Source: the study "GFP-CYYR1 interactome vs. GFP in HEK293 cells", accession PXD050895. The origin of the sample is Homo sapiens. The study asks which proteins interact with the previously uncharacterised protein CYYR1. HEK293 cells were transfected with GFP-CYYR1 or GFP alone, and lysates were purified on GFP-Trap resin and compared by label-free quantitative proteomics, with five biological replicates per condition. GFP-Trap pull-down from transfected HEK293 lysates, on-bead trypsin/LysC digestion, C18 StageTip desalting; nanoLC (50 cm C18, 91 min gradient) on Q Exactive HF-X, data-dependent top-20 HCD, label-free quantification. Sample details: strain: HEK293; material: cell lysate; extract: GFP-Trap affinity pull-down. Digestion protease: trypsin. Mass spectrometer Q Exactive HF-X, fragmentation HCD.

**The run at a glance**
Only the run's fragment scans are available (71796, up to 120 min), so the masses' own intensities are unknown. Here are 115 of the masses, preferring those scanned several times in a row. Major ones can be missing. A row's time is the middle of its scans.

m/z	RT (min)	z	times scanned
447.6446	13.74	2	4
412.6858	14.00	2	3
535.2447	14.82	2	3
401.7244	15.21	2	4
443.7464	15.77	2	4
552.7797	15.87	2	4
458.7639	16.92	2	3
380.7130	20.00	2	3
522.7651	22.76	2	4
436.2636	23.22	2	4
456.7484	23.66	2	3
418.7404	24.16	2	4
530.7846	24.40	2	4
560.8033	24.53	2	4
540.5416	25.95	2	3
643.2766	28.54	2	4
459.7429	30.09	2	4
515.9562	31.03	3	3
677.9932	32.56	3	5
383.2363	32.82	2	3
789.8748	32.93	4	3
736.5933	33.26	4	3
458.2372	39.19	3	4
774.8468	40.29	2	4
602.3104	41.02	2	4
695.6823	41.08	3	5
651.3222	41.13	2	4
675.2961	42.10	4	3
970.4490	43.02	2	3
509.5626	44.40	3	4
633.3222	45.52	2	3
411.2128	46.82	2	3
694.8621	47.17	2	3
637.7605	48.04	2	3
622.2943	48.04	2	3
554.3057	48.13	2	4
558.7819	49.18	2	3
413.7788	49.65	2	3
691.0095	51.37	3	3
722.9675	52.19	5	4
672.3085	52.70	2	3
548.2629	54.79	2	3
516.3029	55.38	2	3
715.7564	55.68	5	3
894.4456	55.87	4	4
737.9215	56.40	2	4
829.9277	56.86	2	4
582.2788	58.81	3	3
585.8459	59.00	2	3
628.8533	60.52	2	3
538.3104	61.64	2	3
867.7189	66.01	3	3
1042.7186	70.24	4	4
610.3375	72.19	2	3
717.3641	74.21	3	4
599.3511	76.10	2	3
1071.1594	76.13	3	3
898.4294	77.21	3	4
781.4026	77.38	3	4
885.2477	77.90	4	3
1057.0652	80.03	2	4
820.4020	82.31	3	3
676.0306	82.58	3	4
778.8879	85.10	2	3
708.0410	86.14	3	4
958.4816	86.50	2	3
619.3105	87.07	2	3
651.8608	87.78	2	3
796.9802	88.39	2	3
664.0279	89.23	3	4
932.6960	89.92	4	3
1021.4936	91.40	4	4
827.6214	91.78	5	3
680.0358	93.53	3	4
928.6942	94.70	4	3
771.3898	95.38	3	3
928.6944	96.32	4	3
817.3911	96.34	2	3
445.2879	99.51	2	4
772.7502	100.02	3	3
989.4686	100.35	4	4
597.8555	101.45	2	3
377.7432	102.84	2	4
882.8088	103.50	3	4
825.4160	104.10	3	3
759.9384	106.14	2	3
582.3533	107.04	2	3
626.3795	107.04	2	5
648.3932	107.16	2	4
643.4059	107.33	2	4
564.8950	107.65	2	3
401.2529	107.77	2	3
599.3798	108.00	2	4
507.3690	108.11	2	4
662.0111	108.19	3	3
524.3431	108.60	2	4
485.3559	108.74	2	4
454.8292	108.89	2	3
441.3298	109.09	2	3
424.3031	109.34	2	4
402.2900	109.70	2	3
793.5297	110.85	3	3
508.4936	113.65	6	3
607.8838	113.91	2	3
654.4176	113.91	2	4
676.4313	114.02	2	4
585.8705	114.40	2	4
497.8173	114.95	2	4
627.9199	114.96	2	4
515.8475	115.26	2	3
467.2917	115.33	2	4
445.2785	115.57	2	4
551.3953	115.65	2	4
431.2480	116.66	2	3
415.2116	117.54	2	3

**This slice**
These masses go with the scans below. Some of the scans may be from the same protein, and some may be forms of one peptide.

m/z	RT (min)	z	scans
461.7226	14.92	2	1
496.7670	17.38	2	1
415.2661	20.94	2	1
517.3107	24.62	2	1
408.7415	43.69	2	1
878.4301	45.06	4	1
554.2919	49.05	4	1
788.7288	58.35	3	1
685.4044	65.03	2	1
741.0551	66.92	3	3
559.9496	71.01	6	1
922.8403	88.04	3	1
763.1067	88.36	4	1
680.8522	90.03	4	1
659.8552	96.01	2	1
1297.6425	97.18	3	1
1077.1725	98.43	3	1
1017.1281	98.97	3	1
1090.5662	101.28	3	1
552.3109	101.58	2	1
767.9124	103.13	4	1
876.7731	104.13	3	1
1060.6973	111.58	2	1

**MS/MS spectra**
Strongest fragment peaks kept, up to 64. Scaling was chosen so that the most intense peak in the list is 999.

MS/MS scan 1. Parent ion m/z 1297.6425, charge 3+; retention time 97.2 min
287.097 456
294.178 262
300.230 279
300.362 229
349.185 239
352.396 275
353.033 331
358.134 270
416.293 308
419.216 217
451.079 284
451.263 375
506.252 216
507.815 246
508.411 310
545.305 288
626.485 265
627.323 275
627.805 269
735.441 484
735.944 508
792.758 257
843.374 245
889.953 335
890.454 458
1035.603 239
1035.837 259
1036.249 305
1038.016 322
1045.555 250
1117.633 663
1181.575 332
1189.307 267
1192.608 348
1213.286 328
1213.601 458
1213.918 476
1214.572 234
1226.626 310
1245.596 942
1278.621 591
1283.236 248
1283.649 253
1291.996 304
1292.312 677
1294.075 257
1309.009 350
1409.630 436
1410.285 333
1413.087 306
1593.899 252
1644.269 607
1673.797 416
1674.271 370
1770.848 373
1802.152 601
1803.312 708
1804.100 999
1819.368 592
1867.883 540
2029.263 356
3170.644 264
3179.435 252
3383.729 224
Sequences that fit:
1. GPPPPVGPAGSGYSGGLALAEYDQPYGGFLDILRGGTER at M+2 - uncertain
Assignments: 451.263: y8++, 889.953: y16++, 1644.269: y32++, 1770.848: y35++, 1819.368: y36++, 1867.883: y37++, 349.185: b4, 545.305: b6, 1278.621: b15, 890.454: y16++ iso1

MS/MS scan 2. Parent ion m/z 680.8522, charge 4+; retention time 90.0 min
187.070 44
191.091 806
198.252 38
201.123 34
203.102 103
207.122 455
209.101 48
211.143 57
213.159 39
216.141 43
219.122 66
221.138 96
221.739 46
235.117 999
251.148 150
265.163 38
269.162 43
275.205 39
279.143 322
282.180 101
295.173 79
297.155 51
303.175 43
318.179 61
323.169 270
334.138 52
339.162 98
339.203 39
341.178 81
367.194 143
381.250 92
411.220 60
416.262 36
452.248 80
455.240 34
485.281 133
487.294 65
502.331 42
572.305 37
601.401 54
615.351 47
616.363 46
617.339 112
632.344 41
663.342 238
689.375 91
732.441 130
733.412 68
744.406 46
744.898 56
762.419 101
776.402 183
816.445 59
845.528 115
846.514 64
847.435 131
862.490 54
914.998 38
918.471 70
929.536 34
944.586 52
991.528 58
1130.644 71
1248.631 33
Sequences that fit:
1. TTEQDLKEYFSTFGEVLMVQVKK - probable
Assignments: 275.205: y2, 502.331: y4, 601.401: y5, 732.441: y6, 845.528: y7, 944.586: y8, 1130.644: y10, 733.412: y13++, 203.102: b2
Probably co-isolated: AVPLAVPLGQTEVFQALQR (3+), giving 303.175: y2, 381.250: b4, 416.262: y3, 487.294: y4, 615.351: y5, 762.419: y6

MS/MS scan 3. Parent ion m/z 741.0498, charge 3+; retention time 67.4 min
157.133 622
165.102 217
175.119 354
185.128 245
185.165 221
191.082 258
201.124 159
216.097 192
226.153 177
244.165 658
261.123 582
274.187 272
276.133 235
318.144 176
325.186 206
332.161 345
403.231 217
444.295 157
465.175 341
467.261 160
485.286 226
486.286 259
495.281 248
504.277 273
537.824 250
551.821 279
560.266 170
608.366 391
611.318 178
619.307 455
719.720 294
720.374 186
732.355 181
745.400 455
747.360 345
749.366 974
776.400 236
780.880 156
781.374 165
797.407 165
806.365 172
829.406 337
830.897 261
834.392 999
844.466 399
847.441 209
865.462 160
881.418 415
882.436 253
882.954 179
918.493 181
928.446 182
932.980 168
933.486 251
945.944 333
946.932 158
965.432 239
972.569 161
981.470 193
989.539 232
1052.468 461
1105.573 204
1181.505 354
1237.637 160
Sequences that fit:
1. AIFRM[Oxidation]EDEQLKVWDVIGR - probable
Assignments: 175.119: y1, 444.295: y4, 745.400: y6, 844.466: y7, 972.569: y8, 185.128: b2, 720.374: y12-H2O++, 747.360: b6-NH3, 157.133: a2, 719.720: parent-CH4SO+++

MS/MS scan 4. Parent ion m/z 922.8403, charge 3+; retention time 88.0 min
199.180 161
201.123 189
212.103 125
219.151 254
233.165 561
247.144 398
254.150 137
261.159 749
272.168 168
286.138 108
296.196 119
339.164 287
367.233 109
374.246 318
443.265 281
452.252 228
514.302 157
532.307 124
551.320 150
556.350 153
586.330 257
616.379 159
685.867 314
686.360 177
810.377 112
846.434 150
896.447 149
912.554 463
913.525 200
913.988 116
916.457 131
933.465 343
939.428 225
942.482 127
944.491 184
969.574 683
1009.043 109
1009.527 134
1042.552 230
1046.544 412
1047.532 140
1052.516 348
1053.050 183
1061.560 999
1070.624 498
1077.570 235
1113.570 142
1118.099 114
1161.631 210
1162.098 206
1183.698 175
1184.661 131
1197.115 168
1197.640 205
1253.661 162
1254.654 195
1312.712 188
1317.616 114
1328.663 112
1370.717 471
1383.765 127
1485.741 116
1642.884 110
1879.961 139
Sequences that fit:
1. LFLASLPGSTHSTAAELTGPSLVEVLR - probable
Assignments: 912.554: y8, 969.574: y9, 1070.624: y10, 1183.698: y11, 1383.765: y13, 1642.884: y16, 1061.560: y21++, 1118.099: y22++, 1161.631: y23++, 1197.115: y24++, 1253.661: y25++, 261.159: b2, 374.246: b3, 532.307: b5, 1312.712: b13, 1053.050: y21-NH3++, 514.302: b5-H2O, 233.165: a2, 201.123: SL internal

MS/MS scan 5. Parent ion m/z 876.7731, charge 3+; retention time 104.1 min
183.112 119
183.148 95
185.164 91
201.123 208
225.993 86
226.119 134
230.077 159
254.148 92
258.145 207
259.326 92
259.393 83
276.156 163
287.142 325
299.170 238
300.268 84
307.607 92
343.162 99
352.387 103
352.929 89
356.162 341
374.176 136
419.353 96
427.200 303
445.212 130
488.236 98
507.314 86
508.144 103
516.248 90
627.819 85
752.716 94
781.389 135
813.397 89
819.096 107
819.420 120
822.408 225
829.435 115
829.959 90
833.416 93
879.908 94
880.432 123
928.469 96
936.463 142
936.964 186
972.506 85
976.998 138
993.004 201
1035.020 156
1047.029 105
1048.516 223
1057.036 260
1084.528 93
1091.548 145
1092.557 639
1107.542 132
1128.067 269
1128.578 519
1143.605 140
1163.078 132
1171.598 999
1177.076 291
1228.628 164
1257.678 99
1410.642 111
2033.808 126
Sequences that fit:
1. [Acetyl]-MISAAQLLDELMGRDRNLAPDEK - probable
Assignments: 276.156: y2, 488.236: y4, 822.408: y14++, 879.908: y15++, 936.463: y16++, 993.004: y17++, 1057.036: y18++, 1092.557: y19++, 1128.067: y20++, 1171.598: y21++, 287.142: b2, 374.176: b3, 445.212: b4, 516.248: b5, 1177.076: b21++, 258.145: y2-H2O, 813.397: y14-H2O++, 1048.516: y18-NH3++, 1163.078: y21-NH3++, 356.162: b3-H2O, 427.200: b4-H2O, 183.112: IS-H2O internal, 201.123: IS internal, 299.170: NLA internal, 936.964: y16++ iso1, 1128.578: y20++ iso1

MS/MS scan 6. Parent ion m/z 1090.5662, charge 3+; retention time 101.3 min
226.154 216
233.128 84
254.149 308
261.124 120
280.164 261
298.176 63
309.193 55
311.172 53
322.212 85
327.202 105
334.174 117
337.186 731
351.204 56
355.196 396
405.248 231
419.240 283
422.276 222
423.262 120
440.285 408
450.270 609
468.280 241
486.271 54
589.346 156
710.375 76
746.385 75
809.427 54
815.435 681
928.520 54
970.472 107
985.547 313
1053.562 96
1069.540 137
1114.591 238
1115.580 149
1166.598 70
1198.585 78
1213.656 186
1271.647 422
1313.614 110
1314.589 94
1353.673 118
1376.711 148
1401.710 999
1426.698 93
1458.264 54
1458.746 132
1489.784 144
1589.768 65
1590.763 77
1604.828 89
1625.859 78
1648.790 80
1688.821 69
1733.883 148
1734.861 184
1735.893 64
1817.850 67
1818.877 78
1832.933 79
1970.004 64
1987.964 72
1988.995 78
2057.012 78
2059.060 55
Sequences that fit:
1. GPVTIPYPLFQSHVEDLYVEGLPEGIPFR - secure
Assignments: 419.240: y3, 589.346: y5, 815.435: y7, 928.520: y8, 985.547: y9, 1114.591: y10, 1376.711: y12, 1489.784: y13, 1604.828: y14, 1733.883: y15, 1832.933: y16, 1970.004: y17, 1166.598: y20++, 1271.647: y22++, 1401.710: y24++, 1458.264: y25++, 254.149: b3, 355.196: b4, 468.280: b5, 1213.656: b11, 2057.012: b18, 337.186: b4-H2O, 450.270: b5-H2O, 710.375: b7-H2O, 1069.540: b19-H2O++, 226.154: a3, 327.202: a4, 440.285: a5, 233.128: PY-CO internal, 261.124: PY internal, 280.164: PVT-H2O internal, 298.176: PVT internal, 486.271: PLFQ internal, 746.385: PYPLFQ internal

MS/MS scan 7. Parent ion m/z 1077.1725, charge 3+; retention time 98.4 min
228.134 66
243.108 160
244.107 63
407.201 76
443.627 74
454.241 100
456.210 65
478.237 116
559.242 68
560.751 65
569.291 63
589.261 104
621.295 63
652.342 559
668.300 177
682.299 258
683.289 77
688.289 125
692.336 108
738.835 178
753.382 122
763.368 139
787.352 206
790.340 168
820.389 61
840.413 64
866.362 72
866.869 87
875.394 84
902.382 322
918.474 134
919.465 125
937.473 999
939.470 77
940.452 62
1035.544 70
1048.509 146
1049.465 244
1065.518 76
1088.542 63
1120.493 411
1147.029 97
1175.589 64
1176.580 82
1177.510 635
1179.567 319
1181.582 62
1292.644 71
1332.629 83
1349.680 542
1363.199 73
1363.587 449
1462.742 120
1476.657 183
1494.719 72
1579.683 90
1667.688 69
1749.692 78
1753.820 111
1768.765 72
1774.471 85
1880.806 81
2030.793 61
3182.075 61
Sequences that fit:
1. RSDAEEVDFAGWLCSTIGLNQPSTPTHAAGV - probable
Assignments: 454.241: y5, 652.342: y7, 753.382: y8, 840.413: y9, 937.473: y10, 1065.518: y11, 1179.567: y12, 1292.644: y13, 1349.680: y14, 1462.742: y15, 1753.820: y18, 559.242: b5, 688.289: b6, 787.352: b7, 902.382: b8, 1049.465: b9, 1120.493: b10, 560.751: b10++, 1177.510: b11, 589.261: b11++, 1363.587: b12, 682.299: b12++, 1476.657: b13, 738.835: b13++, 1579.683: b14, 790.340: b14++, 1147.029: b21++, 228.134: y3-H2O, 919.465: y10-H2O, 1048.509: y11-NH3, 1332.629: y14-NH3, 875.394: b16-H2O++, 243.108: NQ internal, 244.107: GW internal, 407.201: PTHA internal, 478.237: PTHAA internal, 621.295: PSTPTH internal

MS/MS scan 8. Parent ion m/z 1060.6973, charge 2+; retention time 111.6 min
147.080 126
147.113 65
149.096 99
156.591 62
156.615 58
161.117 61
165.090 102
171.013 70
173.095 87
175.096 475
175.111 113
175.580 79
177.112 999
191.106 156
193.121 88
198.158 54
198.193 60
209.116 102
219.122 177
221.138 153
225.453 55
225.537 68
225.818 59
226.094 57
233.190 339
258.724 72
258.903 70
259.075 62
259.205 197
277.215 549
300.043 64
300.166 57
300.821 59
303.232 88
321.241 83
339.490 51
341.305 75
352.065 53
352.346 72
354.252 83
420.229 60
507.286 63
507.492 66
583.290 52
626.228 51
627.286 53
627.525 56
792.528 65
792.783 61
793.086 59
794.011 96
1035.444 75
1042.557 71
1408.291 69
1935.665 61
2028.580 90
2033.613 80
Sequences that fit: not identified

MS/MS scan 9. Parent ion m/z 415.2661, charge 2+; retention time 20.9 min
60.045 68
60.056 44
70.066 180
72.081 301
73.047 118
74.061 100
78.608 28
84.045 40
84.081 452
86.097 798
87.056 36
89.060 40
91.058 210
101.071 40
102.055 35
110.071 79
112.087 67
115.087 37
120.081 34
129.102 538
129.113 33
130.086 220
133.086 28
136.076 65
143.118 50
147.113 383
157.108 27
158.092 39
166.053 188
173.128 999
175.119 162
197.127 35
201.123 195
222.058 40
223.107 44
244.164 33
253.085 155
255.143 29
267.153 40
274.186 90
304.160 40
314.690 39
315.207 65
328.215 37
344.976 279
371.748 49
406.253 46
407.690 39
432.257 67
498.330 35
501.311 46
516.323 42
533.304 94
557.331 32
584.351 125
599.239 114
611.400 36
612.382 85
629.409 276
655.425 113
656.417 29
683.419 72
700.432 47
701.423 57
Sequences that fit:
1. SIIRNVK - secure
Assignments: 147.113: y1, 516.323: y4, 629.409: y5, 315.207: y5++, 371.748: y6++, 201.123: b2, 584.351: b5, 683.419: b6, 129.102: y1-H2O, 130.086: y1-NH3, 612.382: y5-NH3, 60.045: a1, 173.128: a2, 655.425: a6, 72.081: immonium V, 84.081: immonium K-NH3, 86.097: immonium L/I, 87.056: immonium N, 112.087: immonium R-NH3, 129.113: immonium R

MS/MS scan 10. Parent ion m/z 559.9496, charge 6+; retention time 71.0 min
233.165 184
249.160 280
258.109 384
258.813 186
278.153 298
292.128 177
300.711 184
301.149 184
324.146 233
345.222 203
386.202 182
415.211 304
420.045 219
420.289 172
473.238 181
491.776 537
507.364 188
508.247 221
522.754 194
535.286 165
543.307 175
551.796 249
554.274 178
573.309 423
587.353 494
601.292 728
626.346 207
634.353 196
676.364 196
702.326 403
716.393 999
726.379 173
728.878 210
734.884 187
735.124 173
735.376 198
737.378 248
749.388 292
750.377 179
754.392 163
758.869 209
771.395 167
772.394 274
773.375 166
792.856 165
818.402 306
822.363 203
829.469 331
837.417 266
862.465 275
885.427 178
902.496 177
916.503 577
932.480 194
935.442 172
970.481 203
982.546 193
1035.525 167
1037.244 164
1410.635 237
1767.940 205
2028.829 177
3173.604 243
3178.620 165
Sequences that fit:
1. MSAEDIEKVNKGIGIENIHYLNDGLWHMK - uncertain
Assignments: 278.153: y2, 415.211: y3, 601.292: y4, 301.149: y4++, 771.395: y6, 386.202: y6++, 885.427: y14++, 970.481: y16++

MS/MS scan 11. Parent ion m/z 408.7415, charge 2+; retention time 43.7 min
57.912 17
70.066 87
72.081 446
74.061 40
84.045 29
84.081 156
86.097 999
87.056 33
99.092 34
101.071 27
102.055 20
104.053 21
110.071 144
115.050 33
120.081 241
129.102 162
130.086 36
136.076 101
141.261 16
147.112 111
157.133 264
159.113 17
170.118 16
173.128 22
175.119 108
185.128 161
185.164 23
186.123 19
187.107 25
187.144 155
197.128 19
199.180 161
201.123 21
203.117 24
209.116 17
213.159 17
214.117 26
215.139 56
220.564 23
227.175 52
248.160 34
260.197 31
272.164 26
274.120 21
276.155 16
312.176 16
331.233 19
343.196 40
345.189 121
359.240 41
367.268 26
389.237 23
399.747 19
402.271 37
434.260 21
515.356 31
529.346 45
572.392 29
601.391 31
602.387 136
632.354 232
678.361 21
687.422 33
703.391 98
Sequences that fit:
1. LACGIIAR - secure
Assignments: 175.119: y1, 359.240: y3, 529.346: y5, 632.354: y6, 703.391: y7, 185.128: b2, 157.133: a2, 274.120: CGI internal, 86.097: immonium L/I

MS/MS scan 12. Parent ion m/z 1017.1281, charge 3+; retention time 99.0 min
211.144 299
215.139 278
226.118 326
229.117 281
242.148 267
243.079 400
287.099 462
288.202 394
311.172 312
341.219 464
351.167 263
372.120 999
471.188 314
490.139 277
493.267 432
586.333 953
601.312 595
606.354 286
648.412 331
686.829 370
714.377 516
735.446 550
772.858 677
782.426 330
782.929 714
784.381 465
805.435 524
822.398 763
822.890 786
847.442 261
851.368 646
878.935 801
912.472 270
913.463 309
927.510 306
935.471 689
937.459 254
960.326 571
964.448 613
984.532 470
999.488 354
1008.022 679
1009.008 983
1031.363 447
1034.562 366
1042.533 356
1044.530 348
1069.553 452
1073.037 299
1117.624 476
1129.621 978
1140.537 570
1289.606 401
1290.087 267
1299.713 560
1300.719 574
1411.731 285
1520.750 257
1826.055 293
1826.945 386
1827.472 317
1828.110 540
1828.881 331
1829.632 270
Sequences that fit:
1. [Gln->pyro-Glu]-QMEVCEVCGAFLIVGDAQSRVDDHLM[Oxidation]GK - probable
Assignments: 351.167: y3, 601.312: y5, 686.829: y12++, 772.858: y14++, 822.398: y15++, 878.935: y16++, 935.471: y17++, 1009.008: y18++, 1044.530: y19++, 1073.037: y20++, 1290.087: y24++, 243.079: b2, 372.120: b3, 471.188: b4

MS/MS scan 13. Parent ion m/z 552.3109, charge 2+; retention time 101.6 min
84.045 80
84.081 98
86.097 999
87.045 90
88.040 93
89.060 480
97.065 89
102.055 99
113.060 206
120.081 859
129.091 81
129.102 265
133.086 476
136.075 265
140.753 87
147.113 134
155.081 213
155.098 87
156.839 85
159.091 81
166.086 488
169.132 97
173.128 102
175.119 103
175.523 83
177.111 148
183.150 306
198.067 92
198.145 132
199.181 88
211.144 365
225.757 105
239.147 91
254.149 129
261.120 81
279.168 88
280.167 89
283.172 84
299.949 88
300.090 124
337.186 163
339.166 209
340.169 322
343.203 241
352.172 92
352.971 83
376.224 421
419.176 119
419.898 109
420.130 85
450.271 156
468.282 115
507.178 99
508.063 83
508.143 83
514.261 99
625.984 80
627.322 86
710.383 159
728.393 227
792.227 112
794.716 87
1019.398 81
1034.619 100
Sequences that fit:
1. GPVTIPYPLF - secure
Assignments: 166.086: y1, 279.168: y2, 376.224: y3, 155.081: b2, 254.149: b3, 468.282: b5, 728.393: b7, 337.186: b4-H2O, 450.271: b5-H2O, 710.383: b7-H2O, 86.097: immonium L/I, 120.081: immonium F, 136.075: immonium Y

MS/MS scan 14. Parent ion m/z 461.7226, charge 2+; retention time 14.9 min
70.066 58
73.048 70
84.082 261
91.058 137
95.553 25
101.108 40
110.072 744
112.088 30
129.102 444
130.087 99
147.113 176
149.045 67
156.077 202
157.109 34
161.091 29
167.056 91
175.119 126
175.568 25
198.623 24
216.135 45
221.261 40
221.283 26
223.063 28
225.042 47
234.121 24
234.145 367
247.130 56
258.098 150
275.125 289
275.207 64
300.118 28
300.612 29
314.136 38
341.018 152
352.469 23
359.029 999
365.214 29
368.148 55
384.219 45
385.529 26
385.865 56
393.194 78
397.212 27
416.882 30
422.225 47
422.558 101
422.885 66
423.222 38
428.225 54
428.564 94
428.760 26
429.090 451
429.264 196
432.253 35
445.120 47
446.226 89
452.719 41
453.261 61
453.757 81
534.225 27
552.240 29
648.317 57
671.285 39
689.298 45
Sequences that fit: unknown

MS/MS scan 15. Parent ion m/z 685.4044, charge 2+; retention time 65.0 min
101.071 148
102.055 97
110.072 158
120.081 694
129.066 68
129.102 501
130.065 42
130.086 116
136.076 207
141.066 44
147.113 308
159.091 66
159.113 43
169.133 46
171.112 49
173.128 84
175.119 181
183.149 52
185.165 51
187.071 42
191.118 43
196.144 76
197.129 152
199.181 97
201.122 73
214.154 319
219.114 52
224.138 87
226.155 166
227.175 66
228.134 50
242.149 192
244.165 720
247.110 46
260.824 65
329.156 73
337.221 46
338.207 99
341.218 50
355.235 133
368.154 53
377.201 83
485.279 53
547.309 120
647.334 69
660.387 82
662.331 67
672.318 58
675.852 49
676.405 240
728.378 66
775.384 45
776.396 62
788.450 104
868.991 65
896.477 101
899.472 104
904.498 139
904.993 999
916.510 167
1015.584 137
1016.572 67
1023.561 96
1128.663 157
Sequences that fit:
1. QLLVQQLGLTEK - secure
Assignments: 147.113: y1, 377.201: y3, 547.309: y5, 660.387: y6, 788.450: y7, 916.510: y8, 1015.584: y9, 1128.663: y10, 242.149: b2, 355.235: b3, 129.102: y1-H2O, 130.086: y1-NH3, 899.472: y8-NH3, 224.138: b2-H2O, 337.221: b3-H2O, 338.207: b3-NH3, 101.071: a1, 214.154: a2, 676.405: parent-H2O++, 341.218: LVQ internal, 102.055: immonium E

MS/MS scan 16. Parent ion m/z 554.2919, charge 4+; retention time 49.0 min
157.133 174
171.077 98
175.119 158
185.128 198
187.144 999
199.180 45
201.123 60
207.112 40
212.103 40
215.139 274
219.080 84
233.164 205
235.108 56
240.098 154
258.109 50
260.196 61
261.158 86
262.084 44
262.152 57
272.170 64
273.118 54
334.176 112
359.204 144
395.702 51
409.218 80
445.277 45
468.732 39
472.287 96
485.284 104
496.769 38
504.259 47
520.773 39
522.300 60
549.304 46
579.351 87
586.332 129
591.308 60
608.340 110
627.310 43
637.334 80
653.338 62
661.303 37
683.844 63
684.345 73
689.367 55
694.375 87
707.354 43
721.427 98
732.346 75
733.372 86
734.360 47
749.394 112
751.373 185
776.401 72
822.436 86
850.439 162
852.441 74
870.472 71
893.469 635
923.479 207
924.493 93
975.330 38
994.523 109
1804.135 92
Sequences that fit:
1. LFLDSKHPGHYAVYNLSPR - secure
Assignments: 175.119: y1, 272.170: y2, 359.204: y3, 472.287: y4, 586.332: y5, 749.394: y6, 504.259: y13+++, 261.158: b2, 683.844: b12++, 733.372: b13++, 233.164: a2, 684.345: b12++ iso1
Probably co-isolated: TIAQDYGVLK (2+), giving 215.139: b2, 260.196: y2, 579.351: y5, 694.375: y6, 822.436: y7, 893.469: y8

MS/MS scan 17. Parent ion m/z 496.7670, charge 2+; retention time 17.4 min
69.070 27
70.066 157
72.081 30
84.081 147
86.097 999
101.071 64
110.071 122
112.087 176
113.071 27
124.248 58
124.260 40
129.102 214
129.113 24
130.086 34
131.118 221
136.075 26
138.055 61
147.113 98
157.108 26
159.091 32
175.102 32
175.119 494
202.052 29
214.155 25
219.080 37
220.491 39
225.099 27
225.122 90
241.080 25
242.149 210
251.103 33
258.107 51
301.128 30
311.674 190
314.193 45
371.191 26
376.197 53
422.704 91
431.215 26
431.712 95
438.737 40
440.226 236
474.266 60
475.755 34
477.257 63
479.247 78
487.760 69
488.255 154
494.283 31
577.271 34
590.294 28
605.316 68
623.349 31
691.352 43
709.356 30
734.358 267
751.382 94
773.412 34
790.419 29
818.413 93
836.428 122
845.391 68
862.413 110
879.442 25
Sequences that fit:
1. IQEQYRR - probable
Assignments: 175.119: y1, 494.283: y3, 311.674: y4++, 751.382: y5, 376.197: y5++, 879.442: y6, 440.226: y6++, 242.149: b2, 371.191: b3, 818.413: b6, 157.108: y1-H2O, 314.193: y2-NH3, 477.257: y3-NH3, 605.316: y4-NH3, 734.358: y5-NH3, 862.413: y6-NH3, 431.215: y6-H2O++, 431.712: y6-NH3++, 225.122: b2-NH3, 214.155: a2, 790.419: a6, 487.760: parent-H2O++, 488.255: parent-NH3++, 258.107: QE internal, 577.271: EQYR internal, 86.097: immonium L/I, 101.071: immonium Q, 112.087: immonium R-NH3, 129.113: immonium R, 136.075: immonium Y

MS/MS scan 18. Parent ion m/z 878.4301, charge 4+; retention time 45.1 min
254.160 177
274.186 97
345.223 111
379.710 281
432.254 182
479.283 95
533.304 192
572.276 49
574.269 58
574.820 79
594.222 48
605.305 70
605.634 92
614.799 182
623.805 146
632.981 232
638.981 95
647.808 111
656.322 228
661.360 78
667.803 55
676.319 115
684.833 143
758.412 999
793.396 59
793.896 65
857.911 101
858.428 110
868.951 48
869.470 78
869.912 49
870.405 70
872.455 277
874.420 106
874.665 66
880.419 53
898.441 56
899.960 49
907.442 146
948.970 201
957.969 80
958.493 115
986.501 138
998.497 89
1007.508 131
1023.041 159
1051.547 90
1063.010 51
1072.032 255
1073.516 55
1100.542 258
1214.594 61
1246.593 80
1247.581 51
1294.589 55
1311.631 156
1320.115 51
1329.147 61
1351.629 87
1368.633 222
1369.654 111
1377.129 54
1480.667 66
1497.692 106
Sequences that fit:
1. RPRS[Phospho]PGSNSKVPEIEVTVEGPNNNNPQTSAVR - uncertain
2. RPRSPGS[Phospho]NSKVPEIEVTVEGPNNNNPQTSAVR - outside chance
3. RPRSPGSNS[Phospho]KVPEIEVTVEGPNNNNPQTSAVR - outside chance
Assignments under the best match: 274.186: y2, 345.223: y3, 432.254: y4, 533.304: y5, 661.360: y6, 758.412: y7, 379.710: y7++, 872.455: y8, 986.501: y9, 1100.542: y10, 1214.594: y11, 1311.631: y12, 656.322: y12++, 684.833: y13++, 1497.692: y14, 898.441: y25+++, 254.160: b2, 574.269: b10++, 1246.593: b11, 623.805: b11++, 793.396: b14++, 857.911: b15++, 572.276: b15+++, 907.442: b16++, 605.305: b16+++, 957.969: b17++, 638.981: b17+++, 1007.508: b18++, 1072.032: b19++, 1320.115: b24++, 880.419: b24+++, 1377.129: b25++, 1294.589: y12-NH3, 647.808: y12-NH3++, 1351.629: y13-NH3, 676.319: y13-NH3++, 1480.667: y14-NH3, 479.283: b4-H3PO4, 574.820: b11-H3PO4++, 614.799: b11-H2O++, 948.970: b17-H2O++, 998.497: b18-H2O++, 1023.041: b19-H3PO4++, 1063.010: b19-H2O++, 1051.547: b20-H3PO4++, 1368.633: b25-NH3++, 793.896: b14++ iso1

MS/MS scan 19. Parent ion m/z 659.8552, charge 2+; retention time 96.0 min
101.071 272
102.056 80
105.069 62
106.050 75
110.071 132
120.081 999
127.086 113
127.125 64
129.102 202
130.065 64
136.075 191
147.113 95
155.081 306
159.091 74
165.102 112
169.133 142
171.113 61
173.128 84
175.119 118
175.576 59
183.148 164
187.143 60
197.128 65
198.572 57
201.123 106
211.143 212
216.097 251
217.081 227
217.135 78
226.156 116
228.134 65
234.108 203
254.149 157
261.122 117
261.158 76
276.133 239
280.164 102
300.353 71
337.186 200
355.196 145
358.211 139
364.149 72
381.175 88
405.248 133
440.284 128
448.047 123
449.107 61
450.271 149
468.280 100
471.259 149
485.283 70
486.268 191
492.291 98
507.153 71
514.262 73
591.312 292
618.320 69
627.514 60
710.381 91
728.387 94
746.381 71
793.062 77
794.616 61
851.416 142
Against scan 13, this peptide measures about 215.09 Da heavier. Shared peaks include scan 13's b2, b3, b5 and b7. Shifted by that mass: that scan's y1 to 381.175 (y3 here), y3 to 591.312 (y5 here).
Sequences that fit:
1. GPVTIPYPLFQS - secure
Assignments: 106.050: y1, 234.108: y2, 381.175: y3, 591.312: y5, 155.081: b2, 254.149: b3, 355.196: b4, 468.280: b5, 728.387: b7, 216.097: y2-H2O, 217.081: y2-NH3, 364.149: y3-NH3, 337.186: b4-H2O, 450.271: b5-H2O, 710.381: b7-H2O, 127.086: a2, 226.156: a3, 440.284: a5, 169.133: PV-CO internal, 173.128: VT-CO internal, 183.148: IP-CO internal, 197.128: PV internal, 201.123: VT internal, 211.143: IP internal, 261.122: PY internal, 261.158: LF internal, 276.133: FQ internal, 358.211: PLF internal, 471.259: IPYP internal, 486.268: PLFQ internal, 746.381: PYPLFQ internal, 101.071: immonium Q, 120.081: immonium F, 136.075: immonium Y

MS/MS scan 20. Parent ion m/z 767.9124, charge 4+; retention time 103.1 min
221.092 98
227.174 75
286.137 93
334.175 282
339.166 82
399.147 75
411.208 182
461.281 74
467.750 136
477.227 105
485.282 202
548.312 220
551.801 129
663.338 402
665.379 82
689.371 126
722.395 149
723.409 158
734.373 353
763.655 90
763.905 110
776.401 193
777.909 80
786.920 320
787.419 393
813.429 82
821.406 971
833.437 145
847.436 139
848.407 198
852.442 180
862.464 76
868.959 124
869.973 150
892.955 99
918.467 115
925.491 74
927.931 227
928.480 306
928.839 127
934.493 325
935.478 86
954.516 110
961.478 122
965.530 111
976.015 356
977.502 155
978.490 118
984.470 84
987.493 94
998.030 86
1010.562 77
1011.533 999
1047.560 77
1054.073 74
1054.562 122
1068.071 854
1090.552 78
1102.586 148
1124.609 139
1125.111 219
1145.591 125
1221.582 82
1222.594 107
Sequences that fit:
1. NEEKIQVLTDKIDVLLQQIEELGSEGK - probable
Assignments: 477.227: y5, 848.407: y8, 961.478: y9, 722.395: y13++, 954.516: b8, 763.905: b13++, 813.429: b14++, 869.973: b15++, 1054.562: b18++, 1102.586: b19-NH3++, 763.655: parent-NH3++++

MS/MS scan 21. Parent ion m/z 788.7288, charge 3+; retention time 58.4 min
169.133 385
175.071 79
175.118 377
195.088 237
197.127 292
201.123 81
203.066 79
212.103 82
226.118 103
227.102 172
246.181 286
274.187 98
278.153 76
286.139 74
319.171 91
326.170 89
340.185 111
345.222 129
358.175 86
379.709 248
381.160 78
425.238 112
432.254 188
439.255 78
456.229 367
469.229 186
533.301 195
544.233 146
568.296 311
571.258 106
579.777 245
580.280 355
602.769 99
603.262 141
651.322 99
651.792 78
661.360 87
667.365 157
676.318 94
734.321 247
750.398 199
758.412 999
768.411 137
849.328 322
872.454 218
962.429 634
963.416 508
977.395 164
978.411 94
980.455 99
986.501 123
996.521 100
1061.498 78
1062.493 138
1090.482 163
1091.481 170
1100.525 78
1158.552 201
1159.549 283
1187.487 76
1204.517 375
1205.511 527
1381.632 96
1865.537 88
Sequences that fit:
1. VPEIEVTVEGPNNNNPQTSAVR - secure
Assignments: 175.118: y1, 274.187: y2, 345.222: y3, 432.254: y4, 533.301: y5, 661.360: y6, 758.412: y7, 379.709: y7++, 872.454: y8, 986.501: y9, 197.127: b2, 326.170: b3, 439.255: b4, 568.296: b5, 667.365: b6, 768.411: b7, 996.521: b9, 676.318: y13-NH3++, 750.398: b7-H2O, 169.133: a2, 286.139: VEG internal, 340.185: PEI internal, 469.229: PEIE internal
Probably co-isolated: DSFDDRGPSLNPVLDYDHGSR (3+), giving 203.066: b2, 319.171: y3, 456.229: y4, 571.258: y5, 734.321: y6, 962.429: y8, 977.395: b9, 1061.498: y9, 1090.482: b10, 1158.552: y10, 1204.517: b11

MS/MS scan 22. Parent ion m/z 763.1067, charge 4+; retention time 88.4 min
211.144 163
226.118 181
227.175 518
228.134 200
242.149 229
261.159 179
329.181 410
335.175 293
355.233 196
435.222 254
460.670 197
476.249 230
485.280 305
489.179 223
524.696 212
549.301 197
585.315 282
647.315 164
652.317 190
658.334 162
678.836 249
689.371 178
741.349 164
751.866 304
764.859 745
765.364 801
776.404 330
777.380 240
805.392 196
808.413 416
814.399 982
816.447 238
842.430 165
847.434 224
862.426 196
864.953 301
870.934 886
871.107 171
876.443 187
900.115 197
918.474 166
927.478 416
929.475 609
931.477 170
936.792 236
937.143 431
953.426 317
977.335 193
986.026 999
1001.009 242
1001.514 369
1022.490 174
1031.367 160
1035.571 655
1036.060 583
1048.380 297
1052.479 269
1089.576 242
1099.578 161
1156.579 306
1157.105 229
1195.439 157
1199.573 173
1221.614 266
Sequences that fit:
1. [Gln->pyro-Glu]-QM[Oxidation]EVCEVCGAFLIVGDAQSRVDDHLMGK - probable
Assignments: 335.175: y3, 585.315: y5, 678.836: y12++, 764.859: y14++, 814.399: y15++, 870.934: y16++, 927.478: y17++, 1001.009: y18++, 805.392: y15-H2O++, 862.426: y16-NH3++, 918.474: y17-H2O++, 1031.367: b10-H2O, 765.364: y14++ iso1, 1001.514: y18++ iso1

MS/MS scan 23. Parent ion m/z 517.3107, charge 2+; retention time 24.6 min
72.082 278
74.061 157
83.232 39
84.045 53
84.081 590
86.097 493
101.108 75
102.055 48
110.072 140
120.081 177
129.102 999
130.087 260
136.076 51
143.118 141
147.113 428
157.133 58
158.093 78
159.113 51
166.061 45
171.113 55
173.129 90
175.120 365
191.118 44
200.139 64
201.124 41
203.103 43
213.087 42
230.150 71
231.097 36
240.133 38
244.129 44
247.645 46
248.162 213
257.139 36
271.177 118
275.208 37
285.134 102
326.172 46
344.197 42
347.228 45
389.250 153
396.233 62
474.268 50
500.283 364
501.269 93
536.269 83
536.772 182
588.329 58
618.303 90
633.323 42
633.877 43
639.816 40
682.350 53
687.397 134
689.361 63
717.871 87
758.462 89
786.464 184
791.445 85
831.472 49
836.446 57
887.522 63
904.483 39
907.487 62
Sequences that fit:
1. FANRVVVTK - secure
Assignments: 147.113: y1, 248.162: y2, 347.228: y3, 588.329: b5, 687.397: b6, 344.197: b6++, 786.464: b7, 887.522: b8, 129.102: y1-H2O, 130.087: y1-NH3, 230.150: y2-H2O, 191.118: a2, 72.082: immonium V, 74.061: immonium T, 84.081: immonium K-NH3, 101.108: immonium K, 120.081: immonium F

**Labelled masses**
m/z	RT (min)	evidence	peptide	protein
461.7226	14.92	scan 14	not assigned	-
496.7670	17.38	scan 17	IQEQYRR	FECH
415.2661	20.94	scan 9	SIIRNVK	RPS28
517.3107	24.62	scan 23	FANRVVVTK	U2AF2
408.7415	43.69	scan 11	LACGIIAR	CCS
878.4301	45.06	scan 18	RPRS[Phospho]PGSNSKVPEIEVTVEGPNNNNPQTSAVR (only a guess)	GTF2I, if the peptide is right
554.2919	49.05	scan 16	LFLDSKHPGHYAVYNLSPR	GAK
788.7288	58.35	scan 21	VPEIEVTVEGPNNNNPQTSAVR	GTF2I
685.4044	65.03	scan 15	QLLVQQLGLTEK	ARHGEF12
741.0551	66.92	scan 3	AIFRM[Oxidation]EDEQLKVWDVIGR	CCS
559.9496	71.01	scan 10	MSAEDIEKVNKGIGIENIHYLNDGLWHMK (uncertain)	MCTS1 (or a close relative), if the peptide is right
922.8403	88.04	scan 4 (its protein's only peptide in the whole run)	LFLASLPGSTHSTAAELTGPSLVEVLR	PASK (rests on one peptide)
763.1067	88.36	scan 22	[Gln->pyro-Glu]-QM[Oxidation]EVCEVCGAFLIVGDAQSRVDDHLMGK	LUC7L3
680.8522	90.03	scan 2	TTEQDLKEYFSTFGEVLMVQVKK	TARDBP
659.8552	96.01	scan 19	GPVTIPYPLFQS	GTF2I
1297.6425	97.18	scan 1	GPPPPVGPAGSGYSGGLALAEYDQPYGGFLDILRGGTER at M+2 (uncertain)	GAK, if the peptide is right
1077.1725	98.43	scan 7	RSDAEEVDFAGWLCSTIGLNQPSTPTHAAGV	MAP2K1
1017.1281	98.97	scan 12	[Gln->pyro-Glu]-QMEVCEVCGAFLIVGDAQSRVDDHLM[Oxidation]GK	LUC7L3
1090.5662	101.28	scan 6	GPVTIPYPLFQSHVEDLYVEGLPEGIPFR	GTF2I
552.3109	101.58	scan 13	GPVTIPYPLF	GTF2I
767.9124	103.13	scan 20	NEEKIQVLTDKIDVLLQQIEELGSEGK	LUC7L3
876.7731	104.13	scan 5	[Acetyl]-MISAAQLLDELMGRDRNLAPDEK	LUC7L3
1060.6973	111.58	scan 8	not assigned	-

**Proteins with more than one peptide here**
- Scans 3 and 11: 2 peptides of Copper chaperone for superoxide dismutase (CCS, O14618). These scans cover residues 179-196 and 225-232 of its 274 residues.
- Scans 5, 12, 20 and 22: 3 peptides of Luc7-like protein 3 (LUC7L3, O95232). These scans cover residues 1-23, 125-151 and 188-215 of its 432 residues.
- Scans 6, 13, 19 and 21: 4 peptides of General transcription factor II-I (GTF2I, P78347). These scans cover residues 381-409 and 681-702 of its 998 residues. Scan 18 may belong here too.